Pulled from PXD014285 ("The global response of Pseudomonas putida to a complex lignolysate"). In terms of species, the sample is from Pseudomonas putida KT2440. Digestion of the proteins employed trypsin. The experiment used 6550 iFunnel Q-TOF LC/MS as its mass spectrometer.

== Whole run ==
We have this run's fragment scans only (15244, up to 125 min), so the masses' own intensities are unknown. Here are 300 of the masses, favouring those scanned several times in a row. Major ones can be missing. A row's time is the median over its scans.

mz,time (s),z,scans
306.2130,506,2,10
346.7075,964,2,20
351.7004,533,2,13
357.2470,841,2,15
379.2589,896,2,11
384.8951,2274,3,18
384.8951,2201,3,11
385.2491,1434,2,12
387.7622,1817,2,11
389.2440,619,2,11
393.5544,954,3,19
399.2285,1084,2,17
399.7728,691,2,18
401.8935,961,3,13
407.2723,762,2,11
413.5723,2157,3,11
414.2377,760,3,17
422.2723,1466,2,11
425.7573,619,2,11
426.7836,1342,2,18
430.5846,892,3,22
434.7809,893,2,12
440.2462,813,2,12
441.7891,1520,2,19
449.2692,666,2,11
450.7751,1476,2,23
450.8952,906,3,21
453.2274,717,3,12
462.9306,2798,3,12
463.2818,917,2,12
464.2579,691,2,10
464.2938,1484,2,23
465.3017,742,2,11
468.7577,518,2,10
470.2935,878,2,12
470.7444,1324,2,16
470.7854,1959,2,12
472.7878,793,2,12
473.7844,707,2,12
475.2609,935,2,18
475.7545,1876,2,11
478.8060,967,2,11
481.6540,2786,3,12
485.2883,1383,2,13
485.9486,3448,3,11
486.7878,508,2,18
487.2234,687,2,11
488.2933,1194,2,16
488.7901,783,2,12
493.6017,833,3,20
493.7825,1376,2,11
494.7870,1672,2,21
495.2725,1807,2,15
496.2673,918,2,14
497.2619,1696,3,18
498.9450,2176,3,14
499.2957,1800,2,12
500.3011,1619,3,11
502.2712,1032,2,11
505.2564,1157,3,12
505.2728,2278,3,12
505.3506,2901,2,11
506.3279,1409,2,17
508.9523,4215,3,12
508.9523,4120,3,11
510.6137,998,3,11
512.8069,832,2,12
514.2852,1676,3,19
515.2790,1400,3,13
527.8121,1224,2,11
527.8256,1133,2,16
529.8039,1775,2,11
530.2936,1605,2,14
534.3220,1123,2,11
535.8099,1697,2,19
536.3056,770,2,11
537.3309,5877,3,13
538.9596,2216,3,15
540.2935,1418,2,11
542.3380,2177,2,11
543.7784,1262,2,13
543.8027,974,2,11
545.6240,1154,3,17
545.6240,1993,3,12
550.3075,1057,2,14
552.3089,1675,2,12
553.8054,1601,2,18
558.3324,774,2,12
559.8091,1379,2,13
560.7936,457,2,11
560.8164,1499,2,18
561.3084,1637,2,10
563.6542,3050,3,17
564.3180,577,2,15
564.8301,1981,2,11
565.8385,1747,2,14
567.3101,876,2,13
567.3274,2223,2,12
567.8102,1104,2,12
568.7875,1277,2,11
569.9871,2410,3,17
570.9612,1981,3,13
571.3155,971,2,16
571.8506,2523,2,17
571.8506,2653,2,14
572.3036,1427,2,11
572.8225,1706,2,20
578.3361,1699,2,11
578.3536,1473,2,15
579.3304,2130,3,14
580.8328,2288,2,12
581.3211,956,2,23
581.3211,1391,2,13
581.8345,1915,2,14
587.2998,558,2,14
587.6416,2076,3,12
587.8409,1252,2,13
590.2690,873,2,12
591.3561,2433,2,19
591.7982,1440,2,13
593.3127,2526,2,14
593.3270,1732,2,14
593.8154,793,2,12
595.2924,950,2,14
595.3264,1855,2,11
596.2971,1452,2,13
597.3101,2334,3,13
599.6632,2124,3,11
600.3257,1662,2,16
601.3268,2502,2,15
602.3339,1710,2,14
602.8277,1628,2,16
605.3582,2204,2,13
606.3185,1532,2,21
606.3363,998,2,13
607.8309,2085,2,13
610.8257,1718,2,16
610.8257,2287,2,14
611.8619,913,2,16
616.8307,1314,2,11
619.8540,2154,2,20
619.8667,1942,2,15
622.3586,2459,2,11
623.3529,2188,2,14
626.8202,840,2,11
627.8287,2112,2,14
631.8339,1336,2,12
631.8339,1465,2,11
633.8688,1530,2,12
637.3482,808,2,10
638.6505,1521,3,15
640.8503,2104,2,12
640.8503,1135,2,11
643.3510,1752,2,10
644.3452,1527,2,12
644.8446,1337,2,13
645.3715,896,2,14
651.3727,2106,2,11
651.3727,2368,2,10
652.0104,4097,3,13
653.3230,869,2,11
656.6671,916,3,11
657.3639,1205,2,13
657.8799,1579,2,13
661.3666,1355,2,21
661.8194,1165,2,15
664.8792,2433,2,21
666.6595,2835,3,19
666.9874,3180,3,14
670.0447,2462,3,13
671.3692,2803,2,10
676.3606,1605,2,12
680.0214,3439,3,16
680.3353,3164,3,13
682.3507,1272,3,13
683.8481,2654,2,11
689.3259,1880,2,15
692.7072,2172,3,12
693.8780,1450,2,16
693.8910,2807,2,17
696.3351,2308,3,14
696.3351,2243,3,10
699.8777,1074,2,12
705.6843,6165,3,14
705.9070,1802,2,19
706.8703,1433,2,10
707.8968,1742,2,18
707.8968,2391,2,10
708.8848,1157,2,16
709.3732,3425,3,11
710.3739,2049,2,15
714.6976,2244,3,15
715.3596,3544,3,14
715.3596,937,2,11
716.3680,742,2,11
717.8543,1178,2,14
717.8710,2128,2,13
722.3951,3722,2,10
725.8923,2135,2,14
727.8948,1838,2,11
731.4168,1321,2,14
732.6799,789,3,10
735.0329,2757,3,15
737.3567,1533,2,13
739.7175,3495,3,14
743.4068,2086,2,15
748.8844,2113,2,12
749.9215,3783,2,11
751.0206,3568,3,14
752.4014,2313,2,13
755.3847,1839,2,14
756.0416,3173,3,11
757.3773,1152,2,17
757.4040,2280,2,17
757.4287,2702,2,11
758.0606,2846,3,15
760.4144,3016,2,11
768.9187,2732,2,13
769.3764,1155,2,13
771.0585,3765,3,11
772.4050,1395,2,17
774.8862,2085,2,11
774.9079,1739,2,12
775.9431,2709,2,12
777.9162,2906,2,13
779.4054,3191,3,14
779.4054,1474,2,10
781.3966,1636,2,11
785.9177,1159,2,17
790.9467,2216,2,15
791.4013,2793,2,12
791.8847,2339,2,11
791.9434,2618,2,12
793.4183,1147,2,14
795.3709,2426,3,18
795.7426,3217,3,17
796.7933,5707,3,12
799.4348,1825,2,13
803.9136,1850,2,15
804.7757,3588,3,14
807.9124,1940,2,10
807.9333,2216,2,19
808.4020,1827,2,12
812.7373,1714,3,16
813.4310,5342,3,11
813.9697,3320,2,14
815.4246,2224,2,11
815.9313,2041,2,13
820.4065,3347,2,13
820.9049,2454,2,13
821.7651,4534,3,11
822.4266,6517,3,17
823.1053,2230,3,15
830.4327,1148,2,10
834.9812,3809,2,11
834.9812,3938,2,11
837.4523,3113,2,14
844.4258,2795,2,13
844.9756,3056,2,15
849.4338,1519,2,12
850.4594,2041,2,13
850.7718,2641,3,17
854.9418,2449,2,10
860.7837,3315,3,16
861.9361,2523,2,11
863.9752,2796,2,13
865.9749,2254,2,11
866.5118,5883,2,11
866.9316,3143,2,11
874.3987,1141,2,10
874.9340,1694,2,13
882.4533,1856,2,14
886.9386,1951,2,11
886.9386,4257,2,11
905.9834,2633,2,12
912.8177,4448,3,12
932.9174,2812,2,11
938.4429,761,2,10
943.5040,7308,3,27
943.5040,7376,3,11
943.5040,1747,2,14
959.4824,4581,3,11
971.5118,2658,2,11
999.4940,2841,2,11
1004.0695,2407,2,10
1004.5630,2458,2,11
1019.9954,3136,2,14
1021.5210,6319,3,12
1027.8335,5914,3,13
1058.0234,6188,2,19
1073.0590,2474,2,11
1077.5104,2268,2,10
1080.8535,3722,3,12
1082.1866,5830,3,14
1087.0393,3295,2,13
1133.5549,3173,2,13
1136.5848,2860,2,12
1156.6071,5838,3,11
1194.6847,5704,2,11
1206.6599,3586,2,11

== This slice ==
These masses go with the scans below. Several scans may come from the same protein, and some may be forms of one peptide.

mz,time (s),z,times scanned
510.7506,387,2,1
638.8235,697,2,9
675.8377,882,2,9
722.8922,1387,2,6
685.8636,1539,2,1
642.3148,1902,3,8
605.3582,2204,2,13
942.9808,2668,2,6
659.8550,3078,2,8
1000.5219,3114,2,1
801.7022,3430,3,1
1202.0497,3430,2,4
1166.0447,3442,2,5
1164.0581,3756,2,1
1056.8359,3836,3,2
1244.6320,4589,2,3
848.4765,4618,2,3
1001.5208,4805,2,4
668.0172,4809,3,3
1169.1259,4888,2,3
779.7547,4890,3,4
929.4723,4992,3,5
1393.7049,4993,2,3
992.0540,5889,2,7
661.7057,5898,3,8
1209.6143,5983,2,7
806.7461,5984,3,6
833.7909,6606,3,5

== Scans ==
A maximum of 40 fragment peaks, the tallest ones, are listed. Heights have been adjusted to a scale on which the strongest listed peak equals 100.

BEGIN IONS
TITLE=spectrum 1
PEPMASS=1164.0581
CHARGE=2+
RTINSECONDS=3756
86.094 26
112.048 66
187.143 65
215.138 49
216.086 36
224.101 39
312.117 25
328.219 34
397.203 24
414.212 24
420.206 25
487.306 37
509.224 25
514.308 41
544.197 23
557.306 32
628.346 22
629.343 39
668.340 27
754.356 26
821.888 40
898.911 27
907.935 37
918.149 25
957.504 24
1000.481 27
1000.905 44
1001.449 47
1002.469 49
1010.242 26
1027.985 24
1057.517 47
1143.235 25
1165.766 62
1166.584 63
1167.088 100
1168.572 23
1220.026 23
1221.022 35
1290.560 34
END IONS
Ions assigned: no assignments
Candidate peptides: no confident match

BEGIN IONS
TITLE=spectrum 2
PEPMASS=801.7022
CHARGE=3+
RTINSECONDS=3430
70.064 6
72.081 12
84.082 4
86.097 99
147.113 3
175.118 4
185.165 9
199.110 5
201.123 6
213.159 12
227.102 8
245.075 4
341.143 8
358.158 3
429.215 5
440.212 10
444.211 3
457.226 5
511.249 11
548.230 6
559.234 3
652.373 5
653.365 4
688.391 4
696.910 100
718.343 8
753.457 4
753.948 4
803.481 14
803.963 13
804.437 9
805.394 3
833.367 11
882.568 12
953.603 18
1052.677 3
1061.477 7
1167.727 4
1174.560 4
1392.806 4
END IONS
Ions assigned: 175.118 is y1, 548.230 is y4, 718.343 is y6, 833.367 is y7, 1061.477 is y9, 1174.560 is y10, 245.075 is b2, 358.158 is b3, 444.211 is internal QSID, 457.226 is internal IDDL, 86.097 is imm L/I
Candidate peptides:
* EDLAEQSIDDLLDIDGIDEER: 90%
From: Transcription termination/antitermination protein NusA (nusA, Q88DV6)

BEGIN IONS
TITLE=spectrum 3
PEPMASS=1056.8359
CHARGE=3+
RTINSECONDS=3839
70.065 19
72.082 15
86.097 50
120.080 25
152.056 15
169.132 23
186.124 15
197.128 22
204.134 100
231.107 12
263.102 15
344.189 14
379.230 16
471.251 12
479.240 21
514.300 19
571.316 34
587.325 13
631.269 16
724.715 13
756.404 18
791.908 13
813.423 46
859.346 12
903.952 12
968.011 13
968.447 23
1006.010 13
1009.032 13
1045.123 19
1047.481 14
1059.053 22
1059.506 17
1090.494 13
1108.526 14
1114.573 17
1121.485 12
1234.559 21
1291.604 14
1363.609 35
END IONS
Ions assigned: 204.134 is y2, 514.300 is y5, 571.316 is y6, 756.404 is y8, 813.423 is y9, 631.269 is b5, 1121.485 is b9, 1234.559 is b10, 1363.609 is b11, 186.124 is y2-H2O, 197.128 is internal PV, 263.102 is internal DF, 70.065 is imm P, 72.082 is imm V, 86.097 is imm L/I, 120.080 is imm F
Candidate peptides:
* MLEEQDFDLIEPVFFTTSNVGGQGPNVGK: 90%
From: Aspartate-semialdehyde dehydrogenase (asd, Q88LE4)

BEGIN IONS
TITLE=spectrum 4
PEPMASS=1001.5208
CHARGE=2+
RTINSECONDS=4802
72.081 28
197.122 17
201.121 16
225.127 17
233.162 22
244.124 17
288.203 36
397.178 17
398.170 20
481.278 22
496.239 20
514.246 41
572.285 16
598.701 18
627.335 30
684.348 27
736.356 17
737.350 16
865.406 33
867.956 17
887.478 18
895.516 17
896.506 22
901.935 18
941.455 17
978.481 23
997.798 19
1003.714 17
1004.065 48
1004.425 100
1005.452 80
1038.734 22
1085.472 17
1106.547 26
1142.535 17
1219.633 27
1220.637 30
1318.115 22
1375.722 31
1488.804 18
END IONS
Ions assigned: 288.203 is y2, 736.356 is y6, 865.406 is y7, 978.481 is y8, 1106.547 is y9, 1219.633 is y10, 1375.722 is y12, 1488.804 is y13, 514.246 is b5, 627.335 is b6, 684.348 is b7, 896.506 is b9, 225.127 is b2-H2O, 496.239 is b5-H2O, 72.081 is imm V, 1220.637 is y10 iso1
Candidate peptides:
* ELGDVLGVLQLEADDFLR: 99%
From: Cysteine--tRNA ligase (cysS, Q88IU4)

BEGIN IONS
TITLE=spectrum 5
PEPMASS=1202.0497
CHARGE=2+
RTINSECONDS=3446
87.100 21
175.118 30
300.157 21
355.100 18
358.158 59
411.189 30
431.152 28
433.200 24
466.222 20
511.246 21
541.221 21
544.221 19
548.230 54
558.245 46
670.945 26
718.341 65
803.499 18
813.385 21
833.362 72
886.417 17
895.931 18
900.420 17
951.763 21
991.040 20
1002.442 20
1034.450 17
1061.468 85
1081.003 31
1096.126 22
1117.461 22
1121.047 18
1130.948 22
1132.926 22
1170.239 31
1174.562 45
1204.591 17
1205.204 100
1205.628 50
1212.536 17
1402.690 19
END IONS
The same neutral mass as scan 2, in a different charge state and at about the same time. The peaks in common include scan 2's b3, y1, y4, y6, y7, y9 and y10.
Ions assigned: 175.118 is y1, 433.200 is y3, 548.230 is y4, 718.341 is y6, 833.362 is y7, 1061.468 is y9, 1174.562 is y10, 1402.690 is y12, 358.158 is b3, 558.245 is b5, 886.417 is b8, 411.189 is b4-H2O, 1212.536 is b11-NH3, 300.157 is internal DLA
Candidate peptides:
* EDLAEQSIDDLLDIDGIDEER: 99%
From: Transcription termination/antitermination protein NusA (nusA, Q88DV6)

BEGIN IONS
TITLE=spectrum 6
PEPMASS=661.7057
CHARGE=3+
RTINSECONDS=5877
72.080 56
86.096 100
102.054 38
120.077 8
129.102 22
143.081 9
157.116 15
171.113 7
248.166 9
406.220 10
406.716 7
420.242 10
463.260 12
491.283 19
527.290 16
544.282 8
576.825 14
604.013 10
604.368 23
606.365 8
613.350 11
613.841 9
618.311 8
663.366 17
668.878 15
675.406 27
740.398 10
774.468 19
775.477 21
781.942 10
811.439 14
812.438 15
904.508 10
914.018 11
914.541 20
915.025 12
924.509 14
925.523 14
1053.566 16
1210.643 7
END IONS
Ions assigned: 420.242 is y4, 491.283 is y5, 604.368 is y6, 675.406 is y7, 774.468 is y8, 914.018 is y18 2+, 129.102 is a2, 171.113 is internal VA, 72.080 is imm V, 86.096 is imm L/I, 102.054 is imm E
Candidate peptides:
* GVPPGVIFEALEVALATATK: 90%
From: Transcription termination/antitermination protein NusA (nusA, Q88DV6)

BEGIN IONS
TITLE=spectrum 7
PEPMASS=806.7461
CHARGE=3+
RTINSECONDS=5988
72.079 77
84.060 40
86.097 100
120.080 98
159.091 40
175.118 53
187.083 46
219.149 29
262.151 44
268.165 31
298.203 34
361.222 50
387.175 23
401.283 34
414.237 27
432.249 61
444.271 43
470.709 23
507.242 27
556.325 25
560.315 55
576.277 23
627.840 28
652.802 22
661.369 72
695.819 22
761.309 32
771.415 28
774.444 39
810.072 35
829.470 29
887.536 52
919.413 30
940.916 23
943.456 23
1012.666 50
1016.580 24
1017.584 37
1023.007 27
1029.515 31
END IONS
Ions assigned: 175.118 is y1, 262.151 is y2, 361.222 is y3, 432.249 is y4, 560.315 is y5, 661.369 is y6, 774.444 is y7, 887.536 is y8, 444.271 is y8 2+, 1016.580 is y9, 829.470 is y15 2+, 761.309 is b8, 268.165 is internal PVA, 414.237 is internal LTQA, 72.079 is imm V, 86.097 is imm L/I, 120.080 is imm F
Candidate peptides:
* EGADLGSMPVAQFVELLTQAVSR: 90%
From: Threonine--tRNA ligase (thrS, Q88K27)

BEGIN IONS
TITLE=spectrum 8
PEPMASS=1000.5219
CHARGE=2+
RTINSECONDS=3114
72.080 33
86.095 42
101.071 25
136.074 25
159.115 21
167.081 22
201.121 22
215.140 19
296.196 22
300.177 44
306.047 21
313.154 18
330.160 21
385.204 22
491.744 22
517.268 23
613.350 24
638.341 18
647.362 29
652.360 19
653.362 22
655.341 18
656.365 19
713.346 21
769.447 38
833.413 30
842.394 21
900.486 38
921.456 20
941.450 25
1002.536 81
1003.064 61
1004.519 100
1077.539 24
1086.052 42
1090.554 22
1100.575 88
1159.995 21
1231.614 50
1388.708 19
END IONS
Ions assigned: 647.362 is y5, 833.413 is y7, 1100.575 is y10, 1231.614 is y11, 215.140 is b2, 613.350 is b6, 769.447 is b8, 900.486 is b9, 296.196 is b3-H2O, 652.360 is b7-H2O, 72.080 is imm V, 86.095 is imm L/I
Candidate peptides:
* ITVVAEGVMPGLGEPIFDR: 90%
From: Chorismate synthase (aroC, Q88LU7)

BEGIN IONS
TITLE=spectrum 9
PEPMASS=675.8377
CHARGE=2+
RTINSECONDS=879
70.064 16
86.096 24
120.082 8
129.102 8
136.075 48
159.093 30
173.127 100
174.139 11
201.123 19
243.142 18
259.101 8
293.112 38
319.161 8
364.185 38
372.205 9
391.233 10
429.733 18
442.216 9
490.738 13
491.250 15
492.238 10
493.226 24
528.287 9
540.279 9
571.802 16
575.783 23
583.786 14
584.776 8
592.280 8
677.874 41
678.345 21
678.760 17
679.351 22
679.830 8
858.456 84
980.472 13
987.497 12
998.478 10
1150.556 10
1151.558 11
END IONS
Ions assigned: 858.456 is y8, 429.733 is y8 2+, 987.497 is y9, 1150.556 is y10, 575.783 is y10 2+, 201.123 is b2, 364.185 is b3, 493.226 is b4, 129.102 is y1-H2O, 173.127 is a2, 293.112 is internal YE, 70.064 is imm P, 86.096 is imm L/I, 136.075 is imm Y, 1151.558 is y10 iso1
Candidate peptides:
* SLYEPDLVDTAK: 90%
From: Phosphoglycerate kinase (pgk, Q88D64)

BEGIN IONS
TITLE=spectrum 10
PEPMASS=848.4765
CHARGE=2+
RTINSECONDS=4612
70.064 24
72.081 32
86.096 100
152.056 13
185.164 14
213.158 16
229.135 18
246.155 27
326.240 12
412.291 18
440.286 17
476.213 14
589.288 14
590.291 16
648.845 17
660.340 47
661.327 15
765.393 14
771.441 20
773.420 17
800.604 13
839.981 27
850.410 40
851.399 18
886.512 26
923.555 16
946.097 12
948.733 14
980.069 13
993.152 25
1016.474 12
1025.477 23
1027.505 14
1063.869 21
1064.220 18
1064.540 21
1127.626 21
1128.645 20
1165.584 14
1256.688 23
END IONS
Ions assigned: 246.155 is y2, 476.213 is y4, 589.288 is y5, 660.340 is y6, 773.420 is y7, 886.512 is y8, 1127.626 is y10, 1256.688 is y11, 440.286 is b5, 923.555 is b9, 412.291 is a5, 839.981 is parent-NH3 2+, 72.081 is imm V, 86.096 is imm L/I
Candidate peptides:
* GVLGLEQLLLAIDDAR: 99%
From: Bifunctional protein HldE (hldE, Q88D93)

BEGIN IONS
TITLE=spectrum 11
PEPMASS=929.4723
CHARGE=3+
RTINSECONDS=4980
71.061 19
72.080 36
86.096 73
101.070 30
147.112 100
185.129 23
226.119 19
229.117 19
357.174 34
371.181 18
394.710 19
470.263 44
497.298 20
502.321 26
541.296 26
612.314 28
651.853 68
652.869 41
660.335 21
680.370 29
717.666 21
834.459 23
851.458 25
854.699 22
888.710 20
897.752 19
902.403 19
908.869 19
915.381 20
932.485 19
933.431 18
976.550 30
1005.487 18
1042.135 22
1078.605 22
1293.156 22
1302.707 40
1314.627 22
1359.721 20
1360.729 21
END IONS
Ions assigned: 147.112 is y1, 502.321 is y4, 834.459 is y7, 976.550 is y9, 1302.707 is y12, 651.853 is y12 2+, 1359.721 is y13, 680.370 is y13 2+, 185.129 is b2, 470.263 is b5, 541.296 is b6, 1314.627 is b13, 1293.156 is y25-NH3 2+, 226.119 is internal PQ, 229.117 is internal LD, 357.174 is internal ADVA, 72.080 is imm V, 86.096 is imm L/I, 101.070 is imm Q, 1360.729 is y13 iso1
Candidate peptides:
* AIADVAADDMILDIGPQTAANFAELLK: 90%
From: Phosphoglycerate kinase (pgk, Q88D64)

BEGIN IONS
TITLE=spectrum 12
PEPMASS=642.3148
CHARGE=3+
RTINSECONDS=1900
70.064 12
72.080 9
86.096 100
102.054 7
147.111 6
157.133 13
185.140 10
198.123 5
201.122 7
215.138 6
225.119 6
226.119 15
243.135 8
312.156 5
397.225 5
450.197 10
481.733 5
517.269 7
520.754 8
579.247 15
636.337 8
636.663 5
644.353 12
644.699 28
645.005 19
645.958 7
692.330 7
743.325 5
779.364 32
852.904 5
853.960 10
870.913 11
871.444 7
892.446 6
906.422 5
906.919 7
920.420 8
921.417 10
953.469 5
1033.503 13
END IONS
Ions assigned: 147.111 is y1, 450.197 is y4, 579.247 is y5, 692.330 is y6, 779.364 is y7, 892.446 is y8, 870.913 is y16 2+, 906.422 is y17 2+, 920.420 is b9, 1033.503 is b10, 157.133 is a2, 201.122 is internal LS, 215.138 is internal LE-CO, 243.135 is internal LE, 70.064 is imm P, 86.096 is imm L/I, 906.919 is y17 2+ iso1
Candidate peptides:
* LADAHPAEDLLSLEGMDK: 90%
From: Transcription termination/antitermination protein NusA (nusA, Q88DV6)

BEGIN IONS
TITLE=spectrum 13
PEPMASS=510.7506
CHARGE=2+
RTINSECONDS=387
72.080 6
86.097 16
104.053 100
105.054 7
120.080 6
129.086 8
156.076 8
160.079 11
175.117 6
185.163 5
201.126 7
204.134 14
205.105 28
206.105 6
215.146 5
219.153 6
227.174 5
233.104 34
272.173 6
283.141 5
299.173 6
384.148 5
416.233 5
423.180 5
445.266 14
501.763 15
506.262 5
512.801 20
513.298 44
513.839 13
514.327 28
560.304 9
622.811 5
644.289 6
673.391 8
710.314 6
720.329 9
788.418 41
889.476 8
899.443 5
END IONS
Ions assigned: 204.134 is y2, 560.304 is y5, 673.391 is y6, 788.418 is y7, 889.476 is y8, 299.173 is internal LQG, 86.097 is imm L/I, 104.053 is imm M
Candidate peptides:
* MTDLDLQGK: 99%
From: Phosphoglycerate kinase (pgk, Q88D64)

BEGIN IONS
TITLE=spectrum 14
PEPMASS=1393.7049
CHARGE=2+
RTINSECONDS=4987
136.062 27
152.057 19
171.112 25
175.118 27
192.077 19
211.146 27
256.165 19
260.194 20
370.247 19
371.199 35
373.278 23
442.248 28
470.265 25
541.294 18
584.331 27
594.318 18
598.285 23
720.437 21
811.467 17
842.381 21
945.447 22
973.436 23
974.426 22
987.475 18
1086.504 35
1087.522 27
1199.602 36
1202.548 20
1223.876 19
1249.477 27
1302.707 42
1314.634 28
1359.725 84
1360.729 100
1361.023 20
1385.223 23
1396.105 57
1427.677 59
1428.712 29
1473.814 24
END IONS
Same neutral mass as scan 11, at another charge and at about the same time. Shared peaks include scan 11's b5, b6, b13, y12 and y13.
Ions assigned: 260.194 is y2, 373.278 is y3, 720.437 is y6, 1302.707 is y12, 1359.725 is y13, 256.165 is b3, 371.199 is b4, 470.265 is b5, 541.294 is b6, 842.381 is b9, 973.436 is b10, 1086.504 is b11, 1199.602 is b12, 1314.634 is b13, 594.318 is b7-H2O, 1385.223 is parent-NH3 2+, 171.112 is internal VA, 1360.729 is y13 iso1
Candidate peptides:
* AIADVAADDMILDIGPQTAANFAELLK: 99%
From: Phosphoglycerate kinase (pgk, Q88D64)

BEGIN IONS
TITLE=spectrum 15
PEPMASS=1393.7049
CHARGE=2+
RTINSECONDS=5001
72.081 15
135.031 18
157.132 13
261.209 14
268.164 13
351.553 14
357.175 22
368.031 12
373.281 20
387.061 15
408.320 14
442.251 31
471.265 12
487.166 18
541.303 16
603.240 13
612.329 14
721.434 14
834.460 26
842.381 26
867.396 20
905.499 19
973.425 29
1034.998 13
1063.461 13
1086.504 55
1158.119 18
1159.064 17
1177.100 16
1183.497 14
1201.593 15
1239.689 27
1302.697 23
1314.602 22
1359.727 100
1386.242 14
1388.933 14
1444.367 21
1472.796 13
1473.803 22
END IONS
Same precursor as scan 14 and at about the same time. The peaks in common include scan 14's b6, b9, b10, b11, y3, y12 and y13.
Ions assigned: 373.281 is y3, 834.460 is y7, 905.499 is y8, 1302.697 is y12, 1359.727 is y13, 1472.796 is y14, 1159.064 is y22 2+, 541.303 is b6, 612.329 is b7, 842.381 is b9, 973.425 is b10, 1086.504 is b11, 1314.602 is b13, 157.132 is a2, 268.164 is internal IGP, 357.175 is internal ADVA, 72.081 is imm V, 1473.803 is y14 iso1
Candidate peptides:
* AIADVAADDMILDIGPQTAANFAELLK: 90%
From: Phosphoglycerate kinase (pgk, Q88D64)

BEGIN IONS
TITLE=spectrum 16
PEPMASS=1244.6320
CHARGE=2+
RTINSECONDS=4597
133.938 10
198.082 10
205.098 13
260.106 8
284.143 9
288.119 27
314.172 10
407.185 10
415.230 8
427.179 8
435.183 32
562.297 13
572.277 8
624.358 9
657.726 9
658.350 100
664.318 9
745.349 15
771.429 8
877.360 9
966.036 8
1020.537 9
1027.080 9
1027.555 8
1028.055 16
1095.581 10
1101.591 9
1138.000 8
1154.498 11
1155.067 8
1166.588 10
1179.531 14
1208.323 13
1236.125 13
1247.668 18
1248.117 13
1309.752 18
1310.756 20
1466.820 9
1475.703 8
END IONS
Ions assigned: 658.350 is y5, 771.429 is y6, 1309.752 is y12, 1027.555 is y19 2+, 288.119 is b3, 435.183 is b4, 1179.531 is b11, 1236.125 is parent-NH3 2+, 1028.055 is y19 2+ iso1, 1310.756 is y12 iso1
Candidate peptides:
* SEAFPTENFGVPLAGSLIPWIDK: 60%
From: Aspartate-semialdehyde dehydrogenase (asd, Q88LE4), if the peptide is right

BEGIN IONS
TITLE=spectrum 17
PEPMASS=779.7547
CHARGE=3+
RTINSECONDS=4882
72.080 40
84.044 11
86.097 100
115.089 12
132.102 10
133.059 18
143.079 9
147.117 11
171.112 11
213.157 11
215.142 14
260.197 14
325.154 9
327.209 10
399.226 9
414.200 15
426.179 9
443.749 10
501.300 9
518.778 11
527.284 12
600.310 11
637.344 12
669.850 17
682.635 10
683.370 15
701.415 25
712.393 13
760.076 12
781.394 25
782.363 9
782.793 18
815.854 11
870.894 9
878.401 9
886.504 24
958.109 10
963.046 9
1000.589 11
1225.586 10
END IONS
Ions assigned: 260.197 is y2, 701.415 is y7, 886.504 is y9, 443.749 is y9 2+, 143.079 is b2, 414.200 is b5, 527.284 is b6, 683.370 is b8, 1225.586 is b13, 325.154 is b4-H2O, 115.089 is a2, 171.112 is internal LG, 72.080 is imm V, 84.044 is imm E-H2O, 86.097 is imm L/I
Candidate peptides:
* AAAEALGVQVAEDLLGQGAEAILK: 90%
From: Porphobilinogen deaminase (hemC, Q88RE5)

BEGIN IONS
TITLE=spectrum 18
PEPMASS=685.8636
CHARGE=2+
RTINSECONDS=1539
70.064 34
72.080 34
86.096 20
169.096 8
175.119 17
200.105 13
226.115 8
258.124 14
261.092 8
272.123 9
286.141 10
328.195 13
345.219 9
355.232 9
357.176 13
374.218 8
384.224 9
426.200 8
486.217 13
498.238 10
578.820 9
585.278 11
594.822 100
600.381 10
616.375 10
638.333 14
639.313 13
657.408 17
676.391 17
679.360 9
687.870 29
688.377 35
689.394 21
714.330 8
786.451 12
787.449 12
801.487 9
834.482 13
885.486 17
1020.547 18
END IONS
Ions assigned: 175.119 is y1, 374.218 is y3, 600.381 is y5, 657.408 is y6, 786.451 is y7, 578.820 is y11 2+, 286.141 is b3, 357.176 is b4, 486.217 is b5, 585.278 is b6, 714.330 is b7, 272.123 is internal AAE, 355.232 is internal LIQ, 72.080 is imm V, 86.096 is imm L/I
Candidate peptides:
* VDAAEVEGLIQAR: 99%
From: Cysteine--tRNA ligase (cysS, Q88IU4)

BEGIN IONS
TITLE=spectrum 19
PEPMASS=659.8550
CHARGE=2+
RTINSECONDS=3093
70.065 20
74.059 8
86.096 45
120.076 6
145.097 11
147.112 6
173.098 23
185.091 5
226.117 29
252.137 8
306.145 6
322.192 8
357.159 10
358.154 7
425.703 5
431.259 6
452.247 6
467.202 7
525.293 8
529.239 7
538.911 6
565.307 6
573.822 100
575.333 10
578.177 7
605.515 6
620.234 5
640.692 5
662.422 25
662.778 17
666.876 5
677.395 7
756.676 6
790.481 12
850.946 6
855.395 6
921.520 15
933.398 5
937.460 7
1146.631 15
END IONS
Ions assigned: 322.192 is y2, 677.395 is y5, 790.481 is y6, 921.520 is y7, 525.293 is y8 2+, 1146.631 is y9, 573.822 is y9 2+, 529.239 is b5, 565.307 is y9-NH3 2+, 252.137 is b3-H2O, 74.059 is a1, 145.097 is a2, 226.117 is internal PQ, 357.159 is internal PQM, 70.065 is imm P, 86.096 is imm L/I
Candidate peptides:
* TAPQMLIELFR: 99%
From: Transcription termination/antitermination protein NusA (nusA, Q88DV6)

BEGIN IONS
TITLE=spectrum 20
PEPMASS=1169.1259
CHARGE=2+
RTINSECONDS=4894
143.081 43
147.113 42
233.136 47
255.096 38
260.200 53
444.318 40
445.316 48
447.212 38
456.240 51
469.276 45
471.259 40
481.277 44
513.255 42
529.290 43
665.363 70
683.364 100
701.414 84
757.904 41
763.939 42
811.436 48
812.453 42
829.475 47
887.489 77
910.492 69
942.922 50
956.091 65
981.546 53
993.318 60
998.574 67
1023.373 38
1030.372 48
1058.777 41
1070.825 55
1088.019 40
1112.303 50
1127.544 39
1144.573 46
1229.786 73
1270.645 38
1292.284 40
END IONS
Same neutral mass as scan 17, at another charge and at about the same time. Shared peaks include scan 17's b2, b8, y2 and y7.
Ions assigned: 147.113 is y1, 260.200 is y2, 444.318 is y4, 701.414 is y7, 829.475 is y8, 763.939 is y15 2+, 143.081 is b2, 683.364 is b8, 811.436 is b9, 910.492 is b10, 981.546 is b11, 812.453 is y8-NH3, 665.363 is b8-H2O
Candidate peptides:
* AAAEALGVQVAEDLLGQGAEAILK: 90%
From: Porphobilinogen deaminase (hemC, Q88RE5)

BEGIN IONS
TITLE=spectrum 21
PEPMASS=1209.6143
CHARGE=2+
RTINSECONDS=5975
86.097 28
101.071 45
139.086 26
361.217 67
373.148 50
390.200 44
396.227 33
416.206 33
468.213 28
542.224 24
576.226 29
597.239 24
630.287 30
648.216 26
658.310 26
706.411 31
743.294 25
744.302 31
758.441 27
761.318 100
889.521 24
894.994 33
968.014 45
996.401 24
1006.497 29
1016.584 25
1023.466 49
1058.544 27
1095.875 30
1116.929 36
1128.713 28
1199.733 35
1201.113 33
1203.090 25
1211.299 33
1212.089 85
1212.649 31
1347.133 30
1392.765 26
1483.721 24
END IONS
Same neutral mass as scan 7, at another charge and at about the same time. The peaks in common include that scan's b8, y3 and y9.
Ions assigned: 361.217 is y3, 1016.584 is y9, 894.994 is y16 2+, 761.318 is b8, 468.213 is b5-H2O, 743.294 is b8-H2O, 1201.113 is parent-NH3 2+, 396.227 is internal PVAQ, 86.097 is imm L/I, 101.071 is imm Q
Candidate peptides:
* EGADLGSMPVAQFVELLTQAVSR: 60%
From: Threonine--tRNA ligase (thrS, Q88K27), if the peptide is right

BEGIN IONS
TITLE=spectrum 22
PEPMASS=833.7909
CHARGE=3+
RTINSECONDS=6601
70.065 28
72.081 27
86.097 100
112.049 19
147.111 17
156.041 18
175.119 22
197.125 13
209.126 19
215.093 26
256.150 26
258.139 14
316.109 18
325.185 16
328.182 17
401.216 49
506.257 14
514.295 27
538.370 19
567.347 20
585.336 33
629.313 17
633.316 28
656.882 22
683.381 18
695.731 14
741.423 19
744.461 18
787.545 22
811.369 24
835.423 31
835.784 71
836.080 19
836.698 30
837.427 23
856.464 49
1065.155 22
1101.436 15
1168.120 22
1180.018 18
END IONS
Ions assigned: 175.119 is y1, 401.216 is y3, 514.295 is y4, 585.336 is y5, 741.423 is y7, 856.464 is y8, 633.316 is b6, 683.381 is y13-H2O 2+, 70.065 is imm P, 72.081 is imm V, 86.097 is imm L/I
Candidate peptides:
* GVVDYVLGSLLTLAELDGVALPER: 90%
From: Erythronate-4-phosphate dehydrogenase (pdxB, Q88L20)

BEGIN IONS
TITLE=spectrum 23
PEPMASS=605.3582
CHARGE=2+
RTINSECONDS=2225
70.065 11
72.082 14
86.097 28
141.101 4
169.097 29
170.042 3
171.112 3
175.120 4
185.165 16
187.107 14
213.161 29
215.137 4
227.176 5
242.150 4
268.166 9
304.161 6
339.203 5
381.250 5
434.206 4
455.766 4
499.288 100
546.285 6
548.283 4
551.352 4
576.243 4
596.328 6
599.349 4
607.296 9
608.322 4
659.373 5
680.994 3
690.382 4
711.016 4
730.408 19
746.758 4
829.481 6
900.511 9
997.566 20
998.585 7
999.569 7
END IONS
Ions assigned: 175.120 is y1, 304.161 is y2, 546.285 is y4, 659.373 is y5, 730.408 is y6, 829.481 is y7, 900.511 is y8, 997.566 is y9, 499.288 is y9 2+, 213.161 is b2, 381.250 is b4, 551.352 is b6, 185.165 is a2, 141.101 is internal PA-CO, 169.097 is internal PA, 171.112 is internal AV, 227.176 is internal IL, 242.150 is internal AVA, 268.166 is internal PAV, 339.203 is internal PAVA, 70.065 is imm P, 72.082 is imm V, 86.097 is imm L/I
Candidate peptides:
* VLPAVAILEER: 99%
From: Phosphoglycerate kinase (pgk, Q88D64)

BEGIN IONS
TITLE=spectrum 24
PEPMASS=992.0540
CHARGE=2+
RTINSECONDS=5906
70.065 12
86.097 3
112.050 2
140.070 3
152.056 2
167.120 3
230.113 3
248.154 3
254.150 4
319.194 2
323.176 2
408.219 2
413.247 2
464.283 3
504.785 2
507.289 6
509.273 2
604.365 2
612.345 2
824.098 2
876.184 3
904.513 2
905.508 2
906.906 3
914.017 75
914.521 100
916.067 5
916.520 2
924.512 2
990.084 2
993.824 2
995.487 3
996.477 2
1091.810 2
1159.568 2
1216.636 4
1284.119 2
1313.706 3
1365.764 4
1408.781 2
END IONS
Ions assigned: 319.194 is y3, 604.365 is y6, 914.017 is y18 2+, 254.150 is b3, 408.219 is b5, 507.289 is b6, 905.508 is y18-NH3 2+, 464.283 is internal PPGVI, 70.065 is imm P, 86.097 is imm L/I, 914.521 is y18 2+ iso1
Candidate peptides:
* GVPPGVIFEALEVALATATK: 90%
From: Transcription termination/antitermination protein NusA (nusA, Q88DV6)

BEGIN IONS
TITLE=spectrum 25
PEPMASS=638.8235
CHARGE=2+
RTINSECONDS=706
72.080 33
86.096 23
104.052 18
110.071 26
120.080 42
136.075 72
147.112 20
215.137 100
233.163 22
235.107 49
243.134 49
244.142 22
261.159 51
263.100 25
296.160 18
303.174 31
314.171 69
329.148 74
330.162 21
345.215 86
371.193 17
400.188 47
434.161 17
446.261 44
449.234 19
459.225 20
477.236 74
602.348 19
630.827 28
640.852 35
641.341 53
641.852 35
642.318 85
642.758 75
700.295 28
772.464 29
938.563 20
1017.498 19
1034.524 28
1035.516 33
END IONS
Ions assigned: 147.112 is y1, 345.215 is y3, 446.261 is y4, 1034.524 is y9, 243.134 is b2, 330.162 is b3, 1017.498 is y9-NH3, 700.295 is b6-H2O, 215.137 is a2, 371.193 is internal QEL, 86.096 is imm L/I, 104.052 is imm M
Candidate peptides:
* EISMQELTPTK: 99%
From: Aspartate-semialdehyde dehydrogenase (asd, Q88LE4)

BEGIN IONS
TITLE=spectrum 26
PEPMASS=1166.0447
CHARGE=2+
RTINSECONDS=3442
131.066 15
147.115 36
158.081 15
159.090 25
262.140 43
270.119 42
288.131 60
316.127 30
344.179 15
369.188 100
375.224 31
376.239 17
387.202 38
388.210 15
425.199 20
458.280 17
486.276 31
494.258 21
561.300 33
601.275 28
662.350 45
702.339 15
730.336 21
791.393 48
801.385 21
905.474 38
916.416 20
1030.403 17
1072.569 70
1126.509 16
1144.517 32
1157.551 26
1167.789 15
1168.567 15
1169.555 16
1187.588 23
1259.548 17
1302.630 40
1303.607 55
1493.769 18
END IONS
Ions assigned: 147.115 is y1, 262.140 is y2, 375.224 is y3, 561.300 is y4, 662.350 is y5, 791.393 is y6, 1072.569 is y9, 1187.588 is y10, 1302.630 is y11, 288.131 is b2, 387.202 is b3, 486.276 is b4, 730.336 is b6, 801.385 is b7, 916.416 is b8, 1144.517 is b10, 1259.548 is b11, 270.119 is b2-H2O, 369.188 is b3-H2O, 1126.509 is b10-H2O, 458.280 is a4, 1157.551 is parent-NH3 2+, 344.179 is internal IET, 159.090 is imm W
Candidate peptides:
* WTVVDEADLDDPAIETWLDK: 99%
From: Transcription termination/antitermination protein NusA (nusA, Q88DV6)

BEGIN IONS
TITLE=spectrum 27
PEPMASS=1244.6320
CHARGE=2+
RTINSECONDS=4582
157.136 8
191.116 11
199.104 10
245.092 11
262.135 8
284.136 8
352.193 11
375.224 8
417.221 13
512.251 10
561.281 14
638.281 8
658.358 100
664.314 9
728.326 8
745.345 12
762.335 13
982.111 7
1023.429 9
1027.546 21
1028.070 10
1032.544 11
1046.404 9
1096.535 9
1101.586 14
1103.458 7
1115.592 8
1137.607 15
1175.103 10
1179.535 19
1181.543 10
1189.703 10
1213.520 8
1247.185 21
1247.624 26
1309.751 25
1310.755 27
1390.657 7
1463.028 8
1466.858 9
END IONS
Ions assigned: 262.135 is y2, 375.224 is y3, 658.358 is y5, 1309.751 is y12, 1027.546 is y19 2+, 762.335 is b7, 1023.429 is b9, 1179.535 is b11, 512.251 is internal PWID, 1310.755 is y12 iso1
Candidate peptides:
* SEAFPTENFGVPLAGSLIPWIDK: 90%
From: Aspartate-semialdehyde dehydrogenase (asd, Q88LE4)

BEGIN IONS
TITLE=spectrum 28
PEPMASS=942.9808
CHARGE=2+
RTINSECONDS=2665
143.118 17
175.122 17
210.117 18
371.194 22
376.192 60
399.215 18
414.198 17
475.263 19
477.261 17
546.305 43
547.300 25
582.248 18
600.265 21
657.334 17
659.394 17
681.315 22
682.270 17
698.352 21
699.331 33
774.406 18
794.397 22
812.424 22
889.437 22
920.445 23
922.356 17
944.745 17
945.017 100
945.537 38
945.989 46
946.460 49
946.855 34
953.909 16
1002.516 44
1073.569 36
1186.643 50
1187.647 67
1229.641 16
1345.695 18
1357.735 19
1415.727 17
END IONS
Ions assigned: 175.122 is y1, 376.192 is y3, 475.263 is y4, 546.305 is y5, 659.394 is y6, 774.406 is y7, 889.437 is y8, 1002.516 is y9, 1073.569 is y10, 1186.643 is y11, 698.352 is b8, 582.248 is b7-NH3, 681.315 is b8-NH3, 794.397 is b9-NH3, 143.118 is a2, 1187.647 is y11 iso1
Candidate peptides:
* GLNGADAVLALDDIAVSNR via the M+1 peak: 90%
From: Probable cytosol aminopeptidase (pepA, Q88P73)

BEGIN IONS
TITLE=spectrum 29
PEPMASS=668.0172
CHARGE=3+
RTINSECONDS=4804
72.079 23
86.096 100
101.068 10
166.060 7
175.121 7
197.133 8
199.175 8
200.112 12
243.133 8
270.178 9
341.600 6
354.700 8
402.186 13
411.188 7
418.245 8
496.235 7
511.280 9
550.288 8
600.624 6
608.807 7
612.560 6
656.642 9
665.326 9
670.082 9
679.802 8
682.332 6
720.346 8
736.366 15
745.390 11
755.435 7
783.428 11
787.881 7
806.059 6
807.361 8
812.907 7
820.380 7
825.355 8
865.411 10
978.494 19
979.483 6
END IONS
The same neutral mass as scan 4, at another charge and at about the same time. The peaks in common include that scan's y6, y7 and y8.
Ions assigned: 175.121 is y1, 665.326 is y5, 736.366 is y6, 865.411 is y7, 978.494 is y8, 243.133 is b2, 783.428 is b8, 418.245 is y3-NH3, 496.235 is b5-H2O, 755.435 is a8, 72.079 is imm V, 86.096 is imm L/I
Candidate peptides:
* ELGDVLGVLQLEADDFLR: 90%
From: Cysteine--tRNA ligase (cysS, Q88IU4)

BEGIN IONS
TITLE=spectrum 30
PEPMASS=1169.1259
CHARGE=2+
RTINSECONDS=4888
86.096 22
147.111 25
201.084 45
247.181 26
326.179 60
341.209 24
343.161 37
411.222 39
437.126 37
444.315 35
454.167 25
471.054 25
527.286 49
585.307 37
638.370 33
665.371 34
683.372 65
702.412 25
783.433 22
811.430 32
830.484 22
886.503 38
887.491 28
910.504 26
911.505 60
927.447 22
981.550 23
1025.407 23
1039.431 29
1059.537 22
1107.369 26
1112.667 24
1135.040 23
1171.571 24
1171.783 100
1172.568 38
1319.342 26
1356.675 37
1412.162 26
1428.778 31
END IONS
The same precursor as scan 20 and at about the same time. Shared peaks include that scan's b8, b9, b10, b11, y1 and y4.
Ions assigned: 147.111 is y1, 444.315 is y4, 886.503 is y9, 1112.667 is y11, 343.161 is b4, 527.286 is b6, 683.372 is b8, 811.430 is b9, 910.504 is b10, 981.550 is b11, 665.371 is b8-H2O, 783.433 is a9, 86.096 is imm L/I
Candidate peptides:
* AAAEALGVQVAEDLLGQGAEAILK: 90%
From: Porphobilinogen deaminase (hemC, Q88RE5)

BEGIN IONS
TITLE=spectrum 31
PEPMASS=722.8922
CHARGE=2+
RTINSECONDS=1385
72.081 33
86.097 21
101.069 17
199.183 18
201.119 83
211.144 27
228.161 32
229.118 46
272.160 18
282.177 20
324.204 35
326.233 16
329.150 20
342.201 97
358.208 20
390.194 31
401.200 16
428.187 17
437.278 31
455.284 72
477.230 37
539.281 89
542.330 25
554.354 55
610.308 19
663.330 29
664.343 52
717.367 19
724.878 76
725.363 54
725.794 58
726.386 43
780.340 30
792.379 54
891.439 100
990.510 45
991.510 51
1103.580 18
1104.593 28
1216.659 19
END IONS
Ions assigned: 390.194 is y3, 477.230 is y4, 663.330 is y6, 792.379 is y7, 891.439 is y8, 990.510 is y9, 1103.580 is y10, 1216.659 is y11, 229.118 is b2, 342.201 is b3, 455.284 is b4, 554.354 is b5, 437.278 is b4-H2O, 72.081 is imm V, 86.097 is imm L/I, 991.510 is y9 iso1
Candidate peptides:
* EVLLVVESVSNEK: 99%
From: Transcription termination/antitermination protein NusA (nusA, Q88DV6)

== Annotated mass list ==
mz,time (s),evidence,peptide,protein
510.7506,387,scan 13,MTDLDLQGK,pgk
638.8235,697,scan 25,EISMQELTPTK,asd
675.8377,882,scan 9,SLYEPDLVDTAK,pgk
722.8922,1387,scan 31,EVLLVVESVSNEK,nusA
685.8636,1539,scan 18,VDAAEVEGLIQAR,cysS
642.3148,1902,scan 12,LADAHPAEDLLSLEGMDK,nusA
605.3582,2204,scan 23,VLPAVAILEER,pgk
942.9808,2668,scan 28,GLNGADAVLALDDIAVSNR via the M+1 peak,pepA
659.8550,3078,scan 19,TAPQMLIELFR,nusA
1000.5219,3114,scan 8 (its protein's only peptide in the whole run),ITVVAEGVMPGLGEPIFDR,aroC (rests on one peptide)
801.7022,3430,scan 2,EDLAEQSIDDLLDIDGIDEER,nusA
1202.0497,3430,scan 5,EDLAEQSIDDLLDIDGIDEER,nusA
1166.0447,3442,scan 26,WTVVDEADLDDPAIETWLDK,nusA
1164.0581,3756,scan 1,unknown,-
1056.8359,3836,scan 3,MLEEQDFDLIEPVFFTTSNVGGQGPNVGK,asd
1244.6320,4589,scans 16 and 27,SEAFPTENFGVPLAGSLIPWIDK,asd
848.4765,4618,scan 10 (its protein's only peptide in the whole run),GVLGLEQLLLAIDDAR,hldE (rests on one peptide)
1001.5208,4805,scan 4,ELGDVLGVLQLEADDFLR,cysS
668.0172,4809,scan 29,ELGDVLGVLQLEADDFLR,cysS
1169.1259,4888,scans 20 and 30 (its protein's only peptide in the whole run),AAAEALGVQVAEDLLGQGAEAILK,hemC (rests on one peptide)
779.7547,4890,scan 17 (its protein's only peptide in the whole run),AAAEALGVQVAEDLLGQGAEAILK,hemC (rests on one peptide)
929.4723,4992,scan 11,AIADVAADDMILDIGPQTAANFAELLK,pgk
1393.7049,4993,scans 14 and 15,AIADVAADDMILDIGPQTAANFAELLK,pgk
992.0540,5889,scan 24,GVPPGVIFEALEVALATATK,nusA
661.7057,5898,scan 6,GVPPGVIFEALEVALATATK,nusA
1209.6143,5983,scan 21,EGADLGSMPVAQFVELLTQAVSR (uncertain),"thrS, if the peptide is right"
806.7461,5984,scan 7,EGADLGSMPVAQFVELLTQAVSR,thrS
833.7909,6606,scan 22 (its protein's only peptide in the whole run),GVVDYVLGSLLTLAELDGVALPER,pdxB (rests on one peptide)

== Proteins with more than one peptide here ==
- Scans 2, 5, 6, 12, 19, 24, 26 and 31: 6 peptides of Transcription termination/antitermination protein NusA (nusA, Q88DV6). These scans cover residues 4-36, 62-81, 202-212, 427-444 and 459-479 of its 493 residues.
- Scans 3, 25 and 27: 3 peptides of Aspartate-semialdehyde dehydrogenase (asd, Q88LE4). These scans cover residues 21-49, 210-232 and 311-321 of its 370 residues. Scan 16 may belong here too.
- Scans 4, 18 and 29: 2 peptides of Cysteine--tRNA ligase (cysS, Q88IU4). These scans cover residues 385-402 and 409-421 of its 460 residues.
- Scans 9, 11, 13, 14, 15 and 23: 4 peptides of Phosphoglycerate kinase (pgk, Q88D64). These scans cover residues 6-14, 232-243, 273-299 and 374-384 of its 387 residues.